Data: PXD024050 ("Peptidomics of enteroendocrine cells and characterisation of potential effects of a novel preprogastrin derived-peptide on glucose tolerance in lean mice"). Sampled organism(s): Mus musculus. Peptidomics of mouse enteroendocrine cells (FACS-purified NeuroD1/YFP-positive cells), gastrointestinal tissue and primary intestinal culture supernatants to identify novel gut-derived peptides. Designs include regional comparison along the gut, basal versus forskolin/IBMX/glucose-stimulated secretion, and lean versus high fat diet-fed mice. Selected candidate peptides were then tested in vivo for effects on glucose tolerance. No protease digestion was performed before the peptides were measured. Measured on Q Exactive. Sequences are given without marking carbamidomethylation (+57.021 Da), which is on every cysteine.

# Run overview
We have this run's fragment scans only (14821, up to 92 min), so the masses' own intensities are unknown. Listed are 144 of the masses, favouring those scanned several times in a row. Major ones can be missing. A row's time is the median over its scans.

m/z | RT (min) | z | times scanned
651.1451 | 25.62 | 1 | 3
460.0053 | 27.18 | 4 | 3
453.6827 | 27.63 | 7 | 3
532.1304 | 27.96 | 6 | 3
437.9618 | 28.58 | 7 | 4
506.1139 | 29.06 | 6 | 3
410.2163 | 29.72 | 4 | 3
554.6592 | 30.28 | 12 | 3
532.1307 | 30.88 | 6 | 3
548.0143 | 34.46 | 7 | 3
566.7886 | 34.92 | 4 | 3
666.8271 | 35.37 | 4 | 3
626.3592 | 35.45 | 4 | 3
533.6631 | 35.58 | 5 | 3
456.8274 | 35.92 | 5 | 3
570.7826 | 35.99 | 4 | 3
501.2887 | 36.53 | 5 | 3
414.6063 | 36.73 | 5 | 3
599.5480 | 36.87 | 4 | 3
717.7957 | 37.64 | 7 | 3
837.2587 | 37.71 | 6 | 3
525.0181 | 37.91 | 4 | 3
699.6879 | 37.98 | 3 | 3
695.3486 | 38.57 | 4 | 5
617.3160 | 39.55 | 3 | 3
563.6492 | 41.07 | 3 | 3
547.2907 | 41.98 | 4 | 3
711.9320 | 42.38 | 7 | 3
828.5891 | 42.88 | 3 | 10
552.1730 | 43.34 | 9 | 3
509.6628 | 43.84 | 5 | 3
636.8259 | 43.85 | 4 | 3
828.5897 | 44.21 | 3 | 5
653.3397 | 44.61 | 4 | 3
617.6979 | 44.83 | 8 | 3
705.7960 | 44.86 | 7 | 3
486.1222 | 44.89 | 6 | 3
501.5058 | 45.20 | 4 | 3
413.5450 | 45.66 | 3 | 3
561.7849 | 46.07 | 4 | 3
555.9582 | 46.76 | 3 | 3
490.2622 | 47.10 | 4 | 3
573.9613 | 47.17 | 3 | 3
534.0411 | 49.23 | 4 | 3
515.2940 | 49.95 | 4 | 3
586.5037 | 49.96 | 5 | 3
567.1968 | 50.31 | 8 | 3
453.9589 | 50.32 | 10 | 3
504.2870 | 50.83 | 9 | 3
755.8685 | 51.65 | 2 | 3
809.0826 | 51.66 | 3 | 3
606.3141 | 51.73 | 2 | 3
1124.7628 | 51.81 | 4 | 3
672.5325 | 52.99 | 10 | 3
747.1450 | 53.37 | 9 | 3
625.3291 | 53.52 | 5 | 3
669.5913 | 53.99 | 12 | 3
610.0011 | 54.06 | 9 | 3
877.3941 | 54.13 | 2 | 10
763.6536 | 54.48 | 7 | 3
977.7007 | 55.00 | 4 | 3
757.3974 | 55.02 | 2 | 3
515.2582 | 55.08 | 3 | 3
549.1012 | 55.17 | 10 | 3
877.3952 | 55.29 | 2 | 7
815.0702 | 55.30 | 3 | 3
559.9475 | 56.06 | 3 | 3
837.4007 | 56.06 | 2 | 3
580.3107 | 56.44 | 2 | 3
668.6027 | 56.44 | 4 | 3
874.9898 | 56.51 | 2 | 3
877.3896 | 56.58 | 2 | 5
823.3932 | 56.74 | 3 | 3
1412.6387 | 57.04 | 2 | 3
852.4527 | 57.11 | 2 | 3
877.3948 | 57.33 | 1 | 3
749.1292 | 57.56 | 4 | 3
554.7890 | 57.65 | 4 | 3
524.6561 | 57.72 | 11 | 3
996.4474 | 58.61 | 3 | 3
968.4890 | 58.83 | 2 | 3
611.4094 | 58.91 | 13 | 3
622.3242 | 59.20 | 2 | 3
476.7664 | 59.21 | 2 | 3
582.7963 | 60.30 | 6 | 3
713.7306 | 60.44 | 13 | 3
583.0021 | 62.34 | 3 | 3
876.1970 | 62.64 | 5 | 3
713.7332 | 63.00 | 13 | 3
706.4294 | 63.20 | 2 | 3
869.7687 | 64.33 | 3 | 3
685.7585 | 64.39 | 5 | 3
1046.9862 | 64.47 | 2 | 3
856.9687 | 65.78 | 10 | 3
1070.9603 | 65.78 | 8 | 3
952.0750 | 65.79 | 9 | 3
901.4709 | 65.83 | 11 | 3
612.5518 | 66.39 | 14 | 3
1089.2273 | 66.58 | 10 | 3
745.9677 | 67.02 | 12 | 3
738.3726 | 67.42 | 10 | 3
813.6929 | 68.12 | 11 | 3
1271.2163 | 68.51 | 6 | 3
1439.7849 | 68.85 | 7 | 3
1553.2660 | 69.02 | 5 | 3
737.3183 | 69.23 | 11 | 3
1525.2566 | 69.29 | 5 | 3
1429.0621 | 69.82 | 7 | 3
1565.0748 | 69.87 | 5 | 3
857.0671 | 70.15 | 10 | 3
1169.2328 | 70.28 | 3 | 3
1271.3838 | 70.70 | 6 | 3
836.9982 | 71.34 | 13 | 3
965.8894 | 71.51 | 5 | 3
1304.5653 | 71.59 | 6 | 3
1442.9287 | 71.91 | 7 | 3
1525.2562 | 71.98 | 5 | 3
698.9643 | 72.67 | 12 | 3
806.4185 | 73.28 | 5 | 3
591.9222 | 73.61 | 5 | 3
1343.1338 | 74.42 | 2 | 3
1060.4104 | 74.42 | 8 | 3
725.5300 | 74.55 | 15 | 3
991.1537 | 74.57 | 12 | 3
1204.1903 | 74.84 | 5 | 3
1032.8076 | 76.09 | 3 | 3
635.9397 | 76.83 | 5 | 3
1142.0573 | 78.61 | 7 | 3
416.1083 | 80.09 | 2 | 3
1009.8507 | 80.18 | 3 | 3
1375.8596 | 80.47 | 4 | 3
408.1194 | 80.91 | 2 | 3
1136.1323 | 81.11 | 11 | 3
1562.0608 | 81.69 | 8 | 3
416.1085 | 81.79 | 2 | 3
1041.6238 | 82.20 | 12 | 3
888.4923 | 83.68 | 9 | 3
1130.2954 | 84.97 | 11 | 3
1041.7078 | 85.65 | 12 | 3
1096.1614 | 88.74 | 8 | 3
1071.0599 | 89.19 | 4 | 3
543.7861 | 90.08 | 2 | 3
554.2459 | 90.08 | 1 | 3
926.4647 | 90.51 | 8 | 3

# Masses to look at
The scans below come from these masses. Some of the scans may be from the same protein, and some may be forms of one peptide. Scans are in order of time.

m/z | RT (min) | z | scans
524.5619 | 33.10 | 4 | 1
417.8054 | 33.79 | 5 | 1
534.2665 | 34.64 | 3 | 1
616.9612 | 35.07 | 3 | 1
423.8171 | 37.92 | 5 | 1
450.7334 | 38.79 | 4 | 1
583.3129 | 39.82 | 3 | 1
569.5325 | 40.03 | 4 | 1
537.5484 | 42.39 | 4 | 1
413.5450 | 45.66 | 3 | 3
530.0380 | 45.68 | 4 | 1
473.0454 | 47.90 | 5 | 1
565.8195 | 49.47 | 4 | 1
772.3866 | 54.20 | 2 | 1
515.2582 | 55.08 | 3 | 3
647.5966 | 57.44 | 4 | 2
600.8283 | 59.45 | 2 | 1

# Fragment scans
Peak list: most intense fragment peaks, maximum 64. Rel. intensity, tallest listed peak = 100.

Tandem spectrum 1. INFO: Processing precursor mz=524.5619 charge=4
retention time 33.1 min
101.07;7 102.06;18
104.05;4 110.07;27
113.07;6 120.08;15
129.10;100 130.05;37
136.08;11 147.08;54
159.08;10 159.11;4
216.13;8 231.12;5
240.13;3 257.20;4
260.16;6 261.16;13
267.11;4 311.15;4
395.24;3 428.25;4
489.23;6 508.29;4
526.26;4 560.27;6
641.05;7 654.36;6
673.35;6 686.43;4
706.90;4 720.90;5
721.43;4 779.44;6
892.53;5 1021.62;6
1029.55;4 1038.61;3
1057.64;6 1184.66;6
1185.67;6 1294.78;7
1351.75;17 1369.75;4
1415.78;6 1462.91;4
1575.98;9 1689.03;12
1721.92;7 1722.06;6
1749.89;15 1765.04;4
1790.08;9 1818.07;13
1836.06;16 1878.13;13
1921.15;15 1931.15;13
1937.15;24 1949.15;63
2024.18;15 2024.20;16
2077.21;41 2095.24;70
Suggested sequence: ASSKDAIKKKLTGIKHELQ
Certainty: 0.99
From: Cofilin-1 (Cfl1, P18760)
Fragment matches:
  102.06 Imm-E
  110.07 Imm-H
  130.05 y1-NH3
  147.08 y1
  159.08 b2
  216.13 int(SK)
  257.20 int(KK)
  260.16 y2
  267.11 int(HE)
  428.25 int(KDAI)
  489.23 b5
  508.29 int(IKHE)
  526.26 y4
  560.27 b6
  654.36 y5
  673.35 b7
  721.43 b14²⁺
  1038.61 y9
  1057.64 b10
  1294.78 y11
  1689.03 b16-H2O
  1722.06 y15
  1818.07 b17-H2O
  1836.06 b17
  1921.15 a18
  1931.15 b18-H2O
  1937.15 y17
  1949.15 b18
  2024.18 y18

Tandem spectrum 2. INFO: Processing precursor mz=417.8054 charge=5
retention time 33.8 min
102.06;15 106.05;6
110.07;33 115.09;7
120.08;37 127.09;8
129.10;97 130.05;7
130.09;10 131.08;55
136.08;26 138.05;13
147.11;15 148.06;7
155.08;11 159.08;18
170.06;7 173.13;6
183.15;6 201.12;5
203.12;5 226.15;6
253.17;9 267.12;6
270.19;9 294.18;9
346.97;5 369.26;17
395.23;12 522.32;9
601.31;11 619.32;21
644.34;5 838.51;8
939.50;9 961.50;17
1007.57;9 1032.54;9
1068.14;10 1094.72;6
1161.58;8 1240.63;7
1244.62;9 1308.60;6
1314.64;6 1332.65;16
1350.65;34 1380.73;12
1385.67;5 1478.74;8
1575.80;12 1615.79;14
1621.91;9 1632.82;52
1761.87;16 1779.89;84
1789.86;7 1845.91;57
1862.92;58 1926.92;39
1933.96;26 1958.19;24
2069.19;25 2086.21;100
Suggested sequence: SAM(+15.99)FGPKGFGRGGAESHTFK
Certainty: 0.98
From: Cysteine-rich protein 1 (Crip1, P63254)
Fragment matches:
  102.06 Imm-E
  110.07 Imm-H
  120.08 Imm-F
  127.09 int(GP-CO)
  129.10 y1-H2O
  130.09 y1-NH3
  131.08 a2
  147.11 y1
  155.08 int(GP)
  159.08 b2
  226.15 int(PK)
  294.18 y2
  395.23 y3
  601.31 y5-H2O
  619.32 y5
  1332.65 y13-H2O
  1350.65 y13
  1478.74 y14
  1575.80 y15
  1615.79 y16-NH3
  1632.82 y16
  1761.87 y17-H2O
  1779.89 y17
  1862.92 y18-CH4SO
  1926.92 y18
  1933.96 y19-CH4SO

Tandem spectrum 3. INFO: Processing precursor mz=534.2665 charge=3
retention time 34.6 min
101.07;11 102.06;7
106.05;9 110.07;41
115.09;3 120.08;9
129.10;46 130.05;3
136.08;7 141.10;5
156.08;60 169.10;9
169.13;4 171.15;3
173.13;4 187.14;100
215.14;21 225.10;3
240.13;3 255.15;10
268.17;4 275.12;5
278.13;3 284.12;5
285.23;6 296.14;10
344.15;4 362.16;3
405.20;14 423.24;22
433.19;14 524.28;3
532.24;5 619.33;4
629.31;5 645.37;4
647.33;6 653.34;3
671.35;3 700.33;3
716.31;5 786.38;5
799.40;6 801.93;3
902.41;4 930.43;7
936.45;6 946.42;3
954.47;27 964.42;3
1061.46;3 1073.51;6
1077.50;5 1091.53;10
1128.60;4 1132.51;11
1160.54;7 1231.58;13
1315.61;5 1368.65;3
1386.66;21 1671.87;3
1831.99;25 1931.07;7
Suggested sequence: TLASHHPADFTPAVH
Certainty: 0.99
From: Hemoglobin subunit alpha (Hba, P01942) (or a close relative)
Fragment matches:
  110.07 Imm-H
  120.08 Imm-F
  141.10 int(PA-CO)
  156.08 y1
  169.10 int(PA)
  187.14 a2
  215.14 b2
  225.10 int(SH)
  255.15 y2
  268.17 b3-H2O
  275.12 int(HH)
  278.13 int(ASH-H2O)
  284.12 int(PAD)
  296.14 int(ASH)
  344.15 int(SHH-H2O)
  362.16 int(SHH)
  423.24 y4
  433.19 int(ASHH)
  524.28 y5
  532.24 int(PADFT)
  619.33 a6
  647.33 b6
  653.34 y6-H2O
  671.35 y6
  786.38 y7
  936.45 y9-H2O
  954.47 y9
  1073.51 y10-H2O
  1091.53 y10
  1160.54 b11-H2O
  1315.61 y12
  1368.65 y13-H2O
  1386.66 y13

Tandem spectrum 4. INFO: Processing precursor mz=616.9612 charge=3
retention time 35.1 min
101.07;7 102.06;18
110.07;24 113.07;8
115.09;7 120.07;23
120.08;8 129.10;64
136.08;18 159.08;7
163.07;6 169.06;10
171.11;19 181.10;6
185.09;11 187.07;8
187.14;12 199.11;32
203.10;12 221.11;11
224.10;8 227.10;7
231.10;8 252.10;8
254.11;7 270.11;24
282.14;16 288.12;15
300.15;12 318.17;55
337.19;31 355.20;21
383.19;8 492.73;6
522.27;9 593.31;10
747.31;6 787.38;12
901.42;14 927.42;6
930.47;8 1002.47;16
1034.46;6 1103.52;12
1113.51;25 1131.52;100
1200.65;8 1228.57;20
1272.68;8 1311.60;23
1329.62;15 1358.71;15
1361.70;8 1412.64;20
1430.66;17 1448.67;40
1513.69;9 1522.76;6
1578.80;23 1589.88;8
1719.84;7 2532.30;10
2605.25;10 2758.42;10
Suggested sequence: EGTLPSSIHAGHNTEPTT
Certainty: 0.90
From: V-set and immunoglobulin domain-containing protein 1 (Vsig1, Q9D2J4)
Fragment matches:
  102.06 a1
  110.07 Imm-H
  120.07 y1
  159.08 a2
  169.06 b2-H2O
  187.07 b2
  203.10 y2-H2O
  221.11 y2
  270.11 b3-H2O
  288.12 b3
  300.15 y3-H2O
  318.17 y3
  383.19 b4-H2O
  522.27 int(PSSIH)
  593.31 int(PSSIHA)
  927.42 y9
  1430.66 y14-H2O
  1448.67 y14
  1513.69 b15-H2O
  1719.84 y17

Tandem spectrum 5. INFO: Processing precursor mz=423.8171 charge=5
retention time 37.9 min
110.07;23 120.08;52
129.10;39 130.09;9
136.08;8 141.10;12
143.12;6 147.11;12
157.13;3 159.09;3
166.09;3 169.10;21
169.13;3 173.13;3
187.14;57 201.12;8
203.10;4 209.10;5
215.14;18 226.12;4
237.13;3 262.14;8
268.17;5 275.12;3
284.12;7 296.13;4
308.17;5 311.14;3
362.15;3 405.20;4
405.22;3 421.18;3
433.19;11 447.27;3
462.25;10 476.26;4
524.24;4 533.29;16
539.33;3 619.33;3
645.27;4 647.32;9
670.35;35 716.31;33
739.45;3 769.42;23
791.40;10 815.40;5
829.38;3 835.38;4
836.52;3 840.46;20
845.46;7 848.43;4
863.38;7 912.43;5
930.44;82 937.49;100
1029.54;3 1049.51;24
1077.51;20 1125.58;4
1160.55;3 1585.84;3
Against scan 3, this peptide measures about 514.27 Da heavier. Recurring here: that scan's b2 and b6. Shifted by that mass: scan 3's y1 to 670.35 (y6 here), y2 to 769.42 (y7 here).
Suggested sequence: TLASHHPADFTPAVHASLDK
Certainty: 0.99
From: Hemoglobin subunit alpha (Hba, P01942) (or a close relative)
Fragment matches:
  110.07 Imm-H
  120.08 Imm-F
  129.10 y1-H2O
  130.09 y1-NH3
  141.10 int(PA-CO)
  147.11 y1
  169.10 int(PA)
  173.13 int(SL-CO)
  187.14 a2
  201.12 int(SL)
  209.10 int(HA)
  215.14 b2
  237.13 int(VH)
  262.14 y2
  268.17 b3-H2O
  275.12 int(HH)
  284.12 int(PAD)
  296.13 int(ASH)
  308.17 int(AVH)
  362.15 int(SHH)
  405.22 int(PAVH)
  433.19 int(ASHH)
  462.25 y4
  476.26 int(PAVHA)
  533.29 y5
  619.33 a6
  647.32 b6
  670.35 y6
  769.42 y7
  840.46 y8
  912.43 b9-H2O
  930.44 b9
  1049.51 a10
  1077.51 b10
  1160.55 b11-H2O

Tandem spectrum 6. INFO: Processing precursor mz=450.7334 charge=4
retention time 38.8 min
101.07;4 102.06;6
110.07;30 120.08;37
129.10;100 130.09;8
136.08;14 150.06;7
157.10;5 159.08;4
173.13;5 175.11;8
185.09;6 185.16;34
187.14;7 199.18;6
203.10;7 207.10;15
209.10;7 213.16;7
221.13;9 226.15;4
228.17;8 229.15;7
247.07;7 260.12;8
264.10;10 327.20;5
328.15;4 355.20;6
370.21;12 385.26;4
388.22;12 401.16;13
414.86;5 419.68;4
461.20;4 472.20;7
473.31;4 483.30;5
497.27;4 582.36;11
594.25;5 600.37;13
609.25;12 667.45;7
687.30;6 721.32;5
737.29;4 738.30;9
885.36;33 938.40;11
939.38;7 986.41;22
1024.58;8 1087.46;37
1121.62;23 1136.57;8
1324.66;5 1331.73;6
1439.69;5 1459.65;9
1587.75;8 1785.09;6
Suggested sequence: LVKTGTITTFEHAHNM
Certainty: 0.99
From: Elongation factor 2 (Eef2, P58252)
Fragment matches:
  102.06 Imm-E
  110.07 Imm-H
  120.08 Imm-F
  150.06 y1
  159.08 int(TG)
  175.11 int(TT-CO)
  185.09 int(TT-H2O)
  185.16 a2
  203.10 int(TT)
  209.10 int(HA)
  213.16 b2
  228.17 int(VK)
  247.07 y2-NH3
  260.12 int(TGT)
  264.10 y2
  388.22 int(KTGT)
  401.16 y3
  472.20 y4
  582.36 b6-H2O
  600.37 b6
  609.25 y5
  738.30 y6
  885.36 y7
  986.41 y8
  1087.46 y9
  1459.65 y13
  1587.75 y14

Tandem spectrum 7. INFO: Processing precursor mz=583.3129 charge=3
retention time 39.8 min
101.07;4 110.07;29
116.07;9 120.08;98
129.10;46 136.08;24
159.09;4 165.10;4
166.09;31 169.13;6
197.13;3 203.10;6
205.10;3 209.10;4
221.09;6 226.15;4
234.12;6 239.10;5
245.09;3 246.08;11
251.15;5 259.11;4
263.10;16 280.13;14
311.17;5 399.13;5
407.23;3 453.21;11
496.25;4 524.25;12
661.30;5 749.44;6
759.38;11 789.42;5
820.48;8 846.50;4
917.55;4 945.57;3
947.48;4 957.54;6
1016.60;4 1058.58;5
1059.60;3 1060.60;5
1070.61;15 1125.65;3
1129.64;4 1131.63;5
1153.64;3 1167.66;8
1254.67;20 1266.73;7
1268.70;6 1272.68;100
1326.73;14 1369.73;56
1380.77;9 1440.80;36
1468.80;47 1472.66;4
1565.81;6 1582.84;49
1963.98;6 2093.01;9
Suggested sequence: SDLHAHKLRVDPVNF
Certainty: 0.99
From: Hemoglobin subunit alpha (Hba, P01942) (or a close relative)
Fragment matches:
  110.07 Imm-H
  120.08 Imm-F
  166.09 y1
  169.13 int(PV-CO)
  197.13 int(PV)
  209.10 int(HA)
  251.15 int(LH)
  263.10 y2-NH3
  280.13 y2
  311.17 int(PVN)
  453.21 b4
  496.25 a5
  524.25 b5
  661.30 b6
  1058.58 b9
  1070.61 y9-NH3
  1254.67 b11-H2O
  1272.68 b11
  1369.73 b12
  1440.80 a13
  1468.80 b13
  1565.81 b14-NH3
  1582.84 b14

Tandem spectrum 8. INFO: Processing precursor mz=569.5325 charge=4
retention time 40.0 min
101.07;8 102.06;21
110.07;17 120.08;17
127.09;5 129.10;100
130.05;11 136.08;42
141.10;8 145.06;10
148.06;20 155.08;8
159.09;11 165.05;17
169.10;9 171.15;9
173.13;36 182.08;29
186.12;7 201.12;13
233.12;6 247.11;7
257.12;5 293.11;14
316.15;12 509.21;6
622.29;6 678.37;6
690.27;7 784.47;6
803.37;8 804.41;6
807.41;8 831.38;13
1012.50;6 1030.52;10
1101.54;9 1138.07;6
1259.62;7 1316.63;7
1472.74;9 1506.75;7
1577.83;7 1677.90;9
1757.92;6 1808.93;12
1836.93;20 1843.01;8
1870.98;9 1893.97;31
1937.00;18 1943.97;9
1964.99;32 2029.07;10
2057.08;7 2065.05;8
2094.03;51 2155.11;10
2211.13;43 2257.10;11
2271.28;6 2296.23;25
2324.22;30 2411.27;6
Suggested sequence: SGEDKSNIKAAWGKIGGHGAEY
Certainty: 0.99
From: Hemoglobin subunit alpha (Hba, P01942) (or a close relative)
Fragment matches:
  102.06 Imm-E
  110.07 Imm-H
  136.08 Imm-Y
  145.06 b2
  159.09 Imm-W
  182.08 y1
  293.11 y2-H2O
  690.27 y7
  803.37 y8
  831.38 b8
  1012.50 b10-H2O
  1030.52 b10
  1101.54 b11
  1316.63 y13
  1472.74 b14
  1808.93 a18
  1836.93 b18
  1893.97 b19
  1937.00 a20
  1964.99 b20
  2094.03 b21

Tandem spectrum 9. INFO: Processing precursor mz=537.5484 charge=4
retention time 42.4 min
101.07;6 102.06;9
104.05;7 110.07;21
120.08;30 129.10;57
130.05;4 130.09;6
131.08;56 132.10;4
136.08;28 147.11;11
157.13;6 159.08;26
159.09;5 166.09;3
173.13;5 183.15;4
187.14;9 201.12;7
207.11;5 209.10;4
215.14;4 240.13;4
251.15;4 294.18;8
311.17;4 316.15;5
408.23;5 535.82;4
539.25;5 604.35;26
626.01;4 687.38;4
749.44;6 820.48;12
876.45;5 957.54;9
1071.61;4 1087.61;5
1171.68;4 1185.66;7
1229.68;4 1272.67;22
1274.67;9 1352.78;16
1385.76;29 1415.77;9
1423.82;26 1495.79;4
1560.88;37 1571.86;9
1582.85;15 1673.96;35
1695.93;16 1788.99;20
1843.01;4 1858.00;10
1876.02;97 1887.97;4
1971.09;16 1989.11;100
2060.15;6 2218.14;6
Suggested sequence: SALSDLHAHKLRVDPVNFK
Certainty: 0.99
From: Hemoglobin subunit alpha (Hba, P01942) (or a close relative)
Fragment matches:
  110.07 Imm-H
  120.08 Imm-F
  129.10 y1-H2O
  130.09 y1-NH3
  131.08 a2
  147.11 y1
  159.08 b2
  173.13 int(LS-CO)
  201.12 int(LS)
  209.10 int(HA)
  251.15 int(LH)
  294.18 y2
  311.17 int(PVN)
  316.15 int(LSD)
  408.23 y3
  604.35 y5
  626.01 y16³⁺
  687.38 y18³⁺
  1352.78 y11
  1423.82 y12
  1560.88 y13
  1673.96 y14
  1788.99 y15
  1858.00 y16-H2O
  1876.02 y16
  1971.09 y17-H2O
  1989.11 y17
  2060.15 y18

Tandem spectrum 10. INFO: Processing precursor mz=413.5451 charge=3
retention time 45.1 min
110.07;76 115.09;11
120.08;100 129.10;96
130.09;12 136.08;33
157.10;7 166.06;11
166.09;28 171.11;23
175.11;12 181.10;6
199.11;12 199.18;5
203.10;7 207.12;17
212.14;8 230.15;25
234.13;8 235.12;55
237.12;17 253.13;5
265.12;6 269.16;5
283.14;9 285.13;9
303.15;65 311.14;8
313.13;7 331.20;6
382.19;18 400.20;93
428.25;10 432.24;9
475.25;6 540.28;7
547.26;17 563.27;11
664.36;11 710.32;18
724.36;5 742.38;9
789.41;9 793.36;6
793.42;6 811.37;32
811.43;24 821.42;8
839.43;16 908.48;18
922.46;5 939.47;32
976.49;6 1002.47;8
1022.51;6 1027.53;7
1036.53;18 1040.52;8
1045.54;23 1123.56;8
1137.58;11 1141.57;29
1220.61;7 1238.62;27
Suggested sequence: PTTKTYFPHF
Certainty: 0.99
From: Hemoglobin subunit alpha (Hba, P01942) (or a close relative)
Fragment matches:
  110.07 Imm-H
  120.08 Imm-F
  136.08 Imm-Y
  166.09 y1
  171.11 a2
  175.11 int(TT-CO)
  181.10 b2-H2O
  199.11 b2
  203.10 int(TT)
  207.12 int(PH-CO)
  212.14 int(TK-H2O)
  230.15 int(TK)
  235.12 int(PH)
  237.12 int(TY-CO)
  265.12 int(TY)
  283.14 int(YF-CO)
  285.13 y2-H2O
  303.15 y2
  311.14 int(YF)
  331.20 int(TTK)
  382.19 y3-H2O
  400.20 y3
  428.25 b4
  432.24 int(TTKT)
  540.28 int(KTYF)
  547.26 y4
  710.32 y5
  793.36 y6-H2O
  811.37 y6
  811.43 a7
  821.42 b7-H2O
  839.43 b7
  939.47 y7
  1022.51 y8-H2O
  1040.52 y8
  1123.56 y9-H2O
  1141.57 y9
  1238.62 parent

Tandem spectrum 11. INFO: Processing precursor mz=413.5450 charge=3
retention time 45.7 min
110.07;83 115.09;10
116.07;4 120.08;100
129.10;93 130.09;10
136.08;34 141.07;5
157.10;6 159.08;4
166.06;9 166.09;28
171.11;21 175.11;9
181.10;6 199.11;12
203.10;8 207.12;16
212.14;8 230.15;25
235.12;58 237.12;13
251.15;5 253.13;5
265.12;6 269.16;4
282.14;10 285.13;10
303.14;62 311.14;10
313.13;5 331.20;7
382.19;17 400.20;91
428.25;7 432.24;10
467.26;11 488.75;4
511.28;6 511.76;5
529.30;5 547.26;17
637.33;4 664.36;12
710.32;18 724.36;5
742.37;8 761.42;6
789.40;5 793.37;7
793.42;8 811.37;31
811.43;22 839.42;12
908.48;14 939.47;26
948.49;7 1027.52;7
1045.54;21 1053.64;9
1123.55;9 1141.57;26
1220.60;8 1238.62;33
Same precursor as scan 10. Shared peaks include that scan's y1, y2, y3, y4, y5, y6, y7 and y9.
Suggested sequence: PTTKTYFPHF
Certainty: 0.99
From: Hemoglobin subunit alpha (Hba, P01942) (or a close relative)
Fragment matches:
  110.07 Imm-H
  120.08 Imm-F
  136.08 Imm-Y
  166.09 y1
  171.11 a2
  175.11 int(TT-CO)
  181.10 b2-H2O
  199.11 b2
  203.10 int(TT)
  207.12 int(PH-CO)
  212.14 int(TK-H2O)
  230.15 int(TK)
  235.12 int(PH)
  237.12 int(TY-CO)
  265.12 int(TY)
  282.14 b3-H2O
  285.13 y2-H2O
  303.14 y2
  311.14 int(YF)
  331.20 int(TTK)
  382.19 y3-H2O
  400.20 y3
  428.25 b4
  432.24 int(TTKT)
  511.28 b5-H2O
  511.76 y8-H2O²⁺
  529.30 b5
  547.26 y4
  710.32 y5
  793.37 y6-H2O
  811.37 y6
  811.43 a7
  839.42 b7
  939.47 y7
  1123.55 y9-H2O
  1141.57 y9
  1238.62 parent

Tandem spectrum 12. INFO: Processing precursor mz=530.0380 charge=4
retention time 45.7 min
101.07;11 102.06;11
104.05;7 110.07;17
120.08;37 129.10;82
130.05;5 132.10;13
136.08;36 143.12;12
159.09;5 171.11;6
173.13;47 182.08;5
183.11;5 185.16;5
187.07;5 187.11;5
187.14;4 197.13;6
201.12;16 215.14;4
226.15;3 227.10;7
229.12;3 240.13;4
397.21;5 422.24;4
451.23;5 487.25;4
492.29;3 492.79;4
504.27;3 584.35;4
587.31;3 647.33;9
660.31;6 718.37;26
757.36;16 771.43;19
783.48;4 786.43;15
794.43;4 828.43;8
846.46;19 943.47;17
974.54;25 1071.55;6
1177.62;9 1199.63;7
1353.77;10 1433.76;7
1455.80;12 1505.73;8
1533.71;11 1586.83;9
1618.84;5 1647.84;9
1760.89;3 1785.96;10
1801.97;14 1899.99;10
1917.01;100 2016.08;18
Suggested sequence: TVDQIRAIMDKKANIRNM
Certainty: 0.90
From: Elongation factor 2 (Eef2, P58252)
Fragment matches:
  101.07 Imm-Q
  104.05 Imm-M
  173.13 a2
  183.11 b2-H2O
  201.12 b2
  647.33 y5
  718.37 y6
  846.46 y7
  1801.97 y15
  1899.99 y16-NH3
  1917.01 y16
  2016.08 y17

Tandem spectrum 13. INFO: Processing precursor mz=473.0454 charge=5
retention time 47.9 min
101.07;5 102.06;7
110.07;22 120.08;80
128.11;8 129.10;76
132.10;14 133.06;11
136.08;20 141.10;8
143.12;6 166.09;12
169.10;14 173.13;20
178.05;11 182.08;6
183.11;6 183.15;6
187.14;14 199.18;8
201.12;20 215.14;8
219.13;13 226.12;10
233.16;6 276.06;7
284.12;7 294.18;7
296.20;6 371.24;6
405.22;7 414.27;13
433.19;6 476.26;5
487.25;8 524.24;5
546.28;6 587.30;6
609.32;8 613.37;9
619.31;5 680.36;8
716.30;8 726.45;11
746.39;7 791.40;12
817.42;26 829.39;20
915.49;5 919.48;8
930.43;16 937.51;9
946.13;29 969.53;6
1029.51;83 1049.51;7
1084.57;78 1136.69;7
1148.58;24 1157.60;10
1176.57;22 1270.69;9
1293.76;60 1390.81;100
Suggested sequence: VTLASHHPADFTPAVHASLDKF
Certainty: 0.90
From: Hemoglobin subunit alpha (Hba, P01942) (or a close relative)
Fragment matches:
  110.07 Imm-H
  120.08 Imm-F
  166.09 y1
  173.13 a2
  183.11 b2-H2O
  201.12 b2
  284.12 int(PAD)
  294.18 y2
  296.20 b3-H2O
  433.19 int(ASHH)
  476.26 int(PAVHA)
  680.36 y6
  746.39 b7
  817.42 y7
  1029.51 b10
  1084.57 y10
  1148.58 a11
  1176.57 b11

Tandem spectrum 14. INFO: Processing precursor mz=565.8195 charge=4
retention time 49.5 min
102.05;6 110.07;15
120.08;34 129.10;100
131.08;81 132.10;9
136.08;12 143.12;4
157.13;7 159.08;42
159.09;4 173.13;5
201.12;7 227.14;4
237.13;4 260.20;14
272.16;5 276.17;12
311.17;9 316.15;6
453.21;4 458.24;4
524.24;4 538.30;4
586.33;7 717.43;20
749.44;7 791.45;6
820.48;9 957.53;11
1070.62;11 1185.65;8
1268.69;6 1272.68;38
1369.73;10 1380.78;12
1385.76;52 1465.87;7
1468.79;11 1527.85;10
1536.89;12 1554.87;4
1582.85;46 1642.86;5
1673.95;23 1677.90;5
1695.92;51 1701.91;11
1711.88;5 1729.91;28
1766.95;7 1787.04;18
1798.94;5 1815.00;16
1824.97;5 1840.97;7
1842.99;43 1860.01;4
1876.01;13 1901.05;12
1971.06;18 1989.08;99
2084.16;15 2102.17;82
Relative to scan 9, the neutral mass is about 113.08 Da heavier. Shared peaks include scan 9's b2. Shifted by that mass: that scan's y1 to 260.20 (y2 here), y5 to 717.43 (y6 here), y11 to 1465.87 (y12 here), y12 to 1536.89 (y13 here), y13 to 1673.95 (y14 here).
Suggested sequence: SALSDLHAHKLRVDPVNFKL
Certainty: 0.90
From: Hemoglobin subunit alpha (Hba, P01942) (or a close relative)
Fragment matches:
  110.07 Imm-H
  120.08 Imm-F
  131.08 a2
  132.10 y1
  159.08 b2
  173.13 int(LS-CO)
  201.12 int(LS)
  260.20 y2
  272.16 b3
  276.17 int(FK)
  311.17 int(PVN)
  316.15 int(LSD)
  453.21 int(SDLH)
  458.24 int(PVNF)
  586.33 int(PVNFK)
  717.43 y6
  1465.87 y12
  1536.89 y13
  1673.95 y14
  1787.04 y15
  1971.06 y17-H2O
  1989.08 y17
  2084.16 y18-H2O
  2102.17 y18

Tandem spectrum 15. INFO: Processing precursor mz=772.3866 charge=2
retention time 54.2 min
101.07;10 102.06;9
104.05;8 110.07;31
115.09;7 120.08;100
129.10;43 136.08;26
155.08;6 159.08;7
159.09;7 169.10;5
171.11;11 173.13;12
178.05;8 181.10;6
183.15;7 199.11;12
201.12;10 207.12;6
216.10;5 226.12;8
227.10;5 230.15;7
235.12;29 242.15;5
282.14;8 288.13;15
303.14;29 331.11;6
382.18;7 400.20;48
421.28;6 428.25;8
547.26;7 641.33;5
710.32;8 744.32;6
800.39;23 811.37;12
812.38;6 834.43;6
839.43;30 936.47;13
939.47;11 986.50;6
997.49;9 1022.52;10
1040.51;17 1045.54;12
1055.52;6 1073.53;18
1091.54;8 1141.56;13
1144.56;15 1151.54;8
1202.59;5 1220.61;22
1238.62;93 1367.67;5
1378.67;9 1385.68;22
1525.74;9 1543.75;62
Relative to scan 10, the neutral mass is about 305.15 Da heavier. Recurring here: that scan's y2, y3, y4, y5, y6, y7, y8 and y9. Shifted by that mass: that scan's b7 to 1144.56 (b10 here).
Suggested sequence: ASFPTTKTYFPHF
Certainty: 0.90
From: Hemoglobin subunit alpha (Hba, P01942) (or a close relative)
Fragment matches:
  110.07 Imm-H
  120.08 Imm-F
  136.08 Imm-Y
  159.08 b2
  171.11 int(PT-CO)
  181.10 int(PT-H2O)
  199.11 int(PT)
  207.12 int(PH-CO)
  230.15 int(TK)
  235.12 int(PH)
  288.13 b3-H2O
  303.14 y2
  382.18 y3-H2O
  400.20 y3
  428.25 int(PTTK)
  547.26 y4
  710.32 y5
  811.37 y6
  834.43 b8
  939.47 y7
  997.49 b9
  1040.51 y8
  1141.56 y9
  1144.56 b10
  1220.61 y10-H2O
  1238.62 y10
  1367.67 y11-H2O
  1378.67 b12
  1385.68 y11
  1543.75 parent

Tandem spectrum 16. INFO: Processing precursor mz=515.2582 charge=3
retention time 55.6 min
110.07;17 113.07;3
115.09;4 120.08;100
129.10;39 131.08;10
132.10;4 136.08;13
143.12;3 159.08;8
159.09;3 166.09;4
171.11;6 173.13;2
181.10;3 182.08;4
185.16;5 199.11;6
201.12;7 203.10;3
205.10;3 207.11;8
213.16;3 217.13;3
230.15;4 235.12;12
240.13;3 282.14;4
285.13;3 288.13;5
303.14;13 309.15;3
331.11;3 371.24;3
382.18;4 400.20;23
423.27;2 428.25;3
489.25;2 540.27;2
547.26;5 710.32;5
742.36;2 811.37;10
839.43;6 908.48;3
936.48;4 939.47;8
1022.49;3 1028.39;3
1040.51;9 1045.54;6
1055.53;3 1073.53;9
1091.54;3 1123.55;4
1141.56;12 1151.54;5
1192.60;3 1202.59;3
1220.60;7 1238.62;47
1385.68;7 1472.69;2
Same neutral mass as scan 15, in a different charge state. Shared peaks include scan 15's y4, y5, y6, y7, y8, y9, y10 and y11.
Suggested sequence: ASFPTTKTYFPHF
Certainty: 0.99
From: Hemoglobin subunit alpha (Hba, P01942) (or a close relative)
Fragment matches:
  110.07 Imm-H
  120.08 Imm-F
  131.08 a2
  136.08 Imm-Y
  159.08 b2
  166.09 y1
  171.11 int(PT-CO)
  181.10 int(PT-H2O)
  199.11 int(PT)
  203.10 int(TT)
  230.15 int(TK)
  235.12 int(PH)
  285.13 y2-H2O
  288.13 b3-H2O
  303.14 y2
  382.18 y3-H2O
  400.20 y3
  428.25 int(PTTK)
  547.26 y4
  710.32 y5
  811.37 y6
  939.47 y7
  1040.51 y8
  1123.55 y9-H2O
  1141.56 y9
  1220.60 y10-H2O
  1238.62 y10
  1385.68 y11

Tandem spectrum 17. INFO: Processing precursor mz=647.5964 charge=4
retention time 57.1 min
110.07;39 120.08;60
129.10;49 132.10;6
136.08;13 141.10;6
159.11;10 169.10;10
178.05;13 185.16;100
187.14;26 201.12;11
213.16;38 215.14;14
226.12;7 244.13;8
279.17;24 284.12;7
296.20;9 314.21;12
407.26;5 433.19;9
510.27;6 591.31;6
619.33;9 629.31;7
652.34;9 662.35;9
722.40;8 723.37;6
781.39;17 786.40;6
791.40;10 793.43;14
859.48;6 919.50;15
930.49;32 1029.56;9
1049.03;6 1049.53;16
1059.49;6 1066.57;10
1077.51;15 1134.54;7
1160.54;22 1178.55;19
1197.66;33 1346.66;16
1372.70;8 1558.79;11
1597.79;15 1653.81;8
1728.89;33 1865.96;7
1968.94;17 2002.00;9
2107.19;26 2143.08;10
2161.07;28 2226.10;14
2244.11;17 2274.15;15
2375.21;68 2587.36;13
Suggested sequence: LVTLASHHPADFTPAVHASLDKFL
Certainty: 0.50
Other candidates: LVTLASHHPADFTPAVHASLDKFI, probability 0.50
Leucine and isoleucine cannot be told apart here.
From: Hemoglobin subunit alpha (Hba, P01942) (or a close relative)
Fragment matches for the first candidate:
  110.07 Imm-H
  120.08 Imm-F
  132.10 y1
  141.10 int(PA-CO)
  169.10 int(PA)
  185.16 a2
  187.14 int(TL-CO)
  201.12 int(VT)
  213.16 b2
  215.14 int(TL)
  244.13 int(DK)
  279.17 y2
  284.12 int(PAD)
  296.20 b3-H2O
  314.21 b3
  407.26 y3
  433.19 int(ASHH)
  619.33 y23⁴⁺
  722.40 y6
  859.48 b8
  930.49 y8
  1029.56 y9
  1197.66 y11
  1372.70 b13-H2O
  1558.79 b15
  1728.89 y16
  1865.96 b18
  2143.08 y20-H2O
  2161.07 y20
  2274.15 y21
  2375.21 y22
  2587.36 parent

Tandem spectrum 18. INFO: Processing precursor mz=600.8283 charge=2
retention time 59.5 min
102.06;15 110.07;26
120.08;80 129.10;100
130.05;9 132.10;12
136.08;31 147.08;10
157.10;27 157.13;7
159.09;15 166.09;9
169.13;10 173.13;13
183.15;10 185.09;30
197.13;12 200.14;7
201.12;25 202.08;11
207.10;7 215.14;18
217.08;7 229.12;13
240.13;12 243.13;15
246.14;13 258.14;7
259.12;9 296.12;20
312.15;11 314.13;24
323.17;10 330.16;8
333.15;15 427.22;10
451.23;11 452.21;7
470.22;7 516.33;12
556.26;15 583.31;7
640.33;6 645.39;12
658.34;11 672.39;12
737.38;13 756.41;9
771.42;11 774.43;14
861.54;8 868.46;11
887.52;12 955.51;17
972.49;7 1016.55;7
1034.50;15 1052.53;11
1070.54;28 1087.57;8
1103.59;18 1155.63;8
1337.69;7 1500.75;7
Suggested sequence: PSELEKALSNL
Certainty: 0.99
From: Protein S100-A8 (S100a8, P27005)
Fragment matches:
  102.06 Imm-E
  132.10 y1
  157.10 a2
  185.09 b2
  229.12 y2-NH3
  246.14 y2
  296.12 b3-H2O
  312.15 int(SEL-H2O)
  314.13 b3
  330.16 int(SEL)
  427.22 b4
  556.26 b5
  645.39 y6
  737.38 b7-H2O
  774.43 y7
  887.52 y8
  955.51 b9
  1016.55 y9
  1052.53 b10-NH3
  1103.59 y10

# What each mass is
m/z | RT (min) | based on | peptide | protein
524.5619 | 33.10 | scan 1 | ASSKDAIKKKLTGIKHELQ | Cfl1
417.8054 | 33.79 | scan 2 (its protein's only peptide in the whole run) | SAM(+15.99)FGPKGFGRGGAESHTFK | Crip1 (rests on one peptide)
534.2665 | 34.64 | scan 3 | TLASHHPADFTPAVH | Hba (or a close relative)
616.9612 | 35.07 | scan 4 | EGTLPSSIHAGHNTEPTT | Vsig1
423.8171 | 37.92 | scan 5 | TLASHHPADFTPAVHASLDK | Hba (or a close relative)
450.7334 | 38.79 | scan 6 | LVKTGTITTFEHAHNM | Eef2
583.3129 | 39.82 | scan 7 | SDLHAHKLRVDPVNF | Hba (or a close relative)
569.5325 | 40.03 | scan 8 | SGEDKSNIKAAWGKIGGHGAEY | Hba (or a close relative)
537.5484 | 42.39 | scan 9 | SALSDLHAHKLRVDPVNFK | Hba (or a close relative)
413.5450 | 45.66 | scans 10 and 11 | PTTKTYFPHF | Hba (or a close relative)
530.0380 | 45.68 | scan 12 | TVDQIRAIMDKKANIRNM | Eef2
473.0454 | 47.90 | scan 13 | VTLASHHPADFTPAVHASLDKF | Hba (or a close relative)
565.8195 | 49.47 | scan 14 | SALSDLHAHKLRVDPVNFKL | Hba (or a close relative)
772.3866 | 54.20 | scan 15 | ASFPTTKTYFPHF | Hba (or a close relative)
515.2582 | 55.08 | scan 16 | ASFPTTKTYFPHF | Hba (or a close relative)
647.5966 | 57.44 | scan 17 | LVTLASHHPADFTPAVHASLDKFL (I or L uncertain) | Hba (or a close relative)
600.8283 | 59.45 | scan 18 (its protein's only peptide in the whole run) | PSELEKALSNL | S100a8 (rests on one peptide)

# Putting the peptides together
- Scans 3, 5, 7, 8, 9, 10, 11, 13, 14, 15, 16 and 17: 10 peptides of Hemoglobin subunit alpha (Hba, P01942). These scans cover residues 4-25, 35-47, 82-101 and 107-130 of its 142 residues.
- Scans 6 and 12: 2 peptides of Elongation factor 2 (Eef2, P58252). These scans cover residues 5-22 and 479-494 of its 858 residues.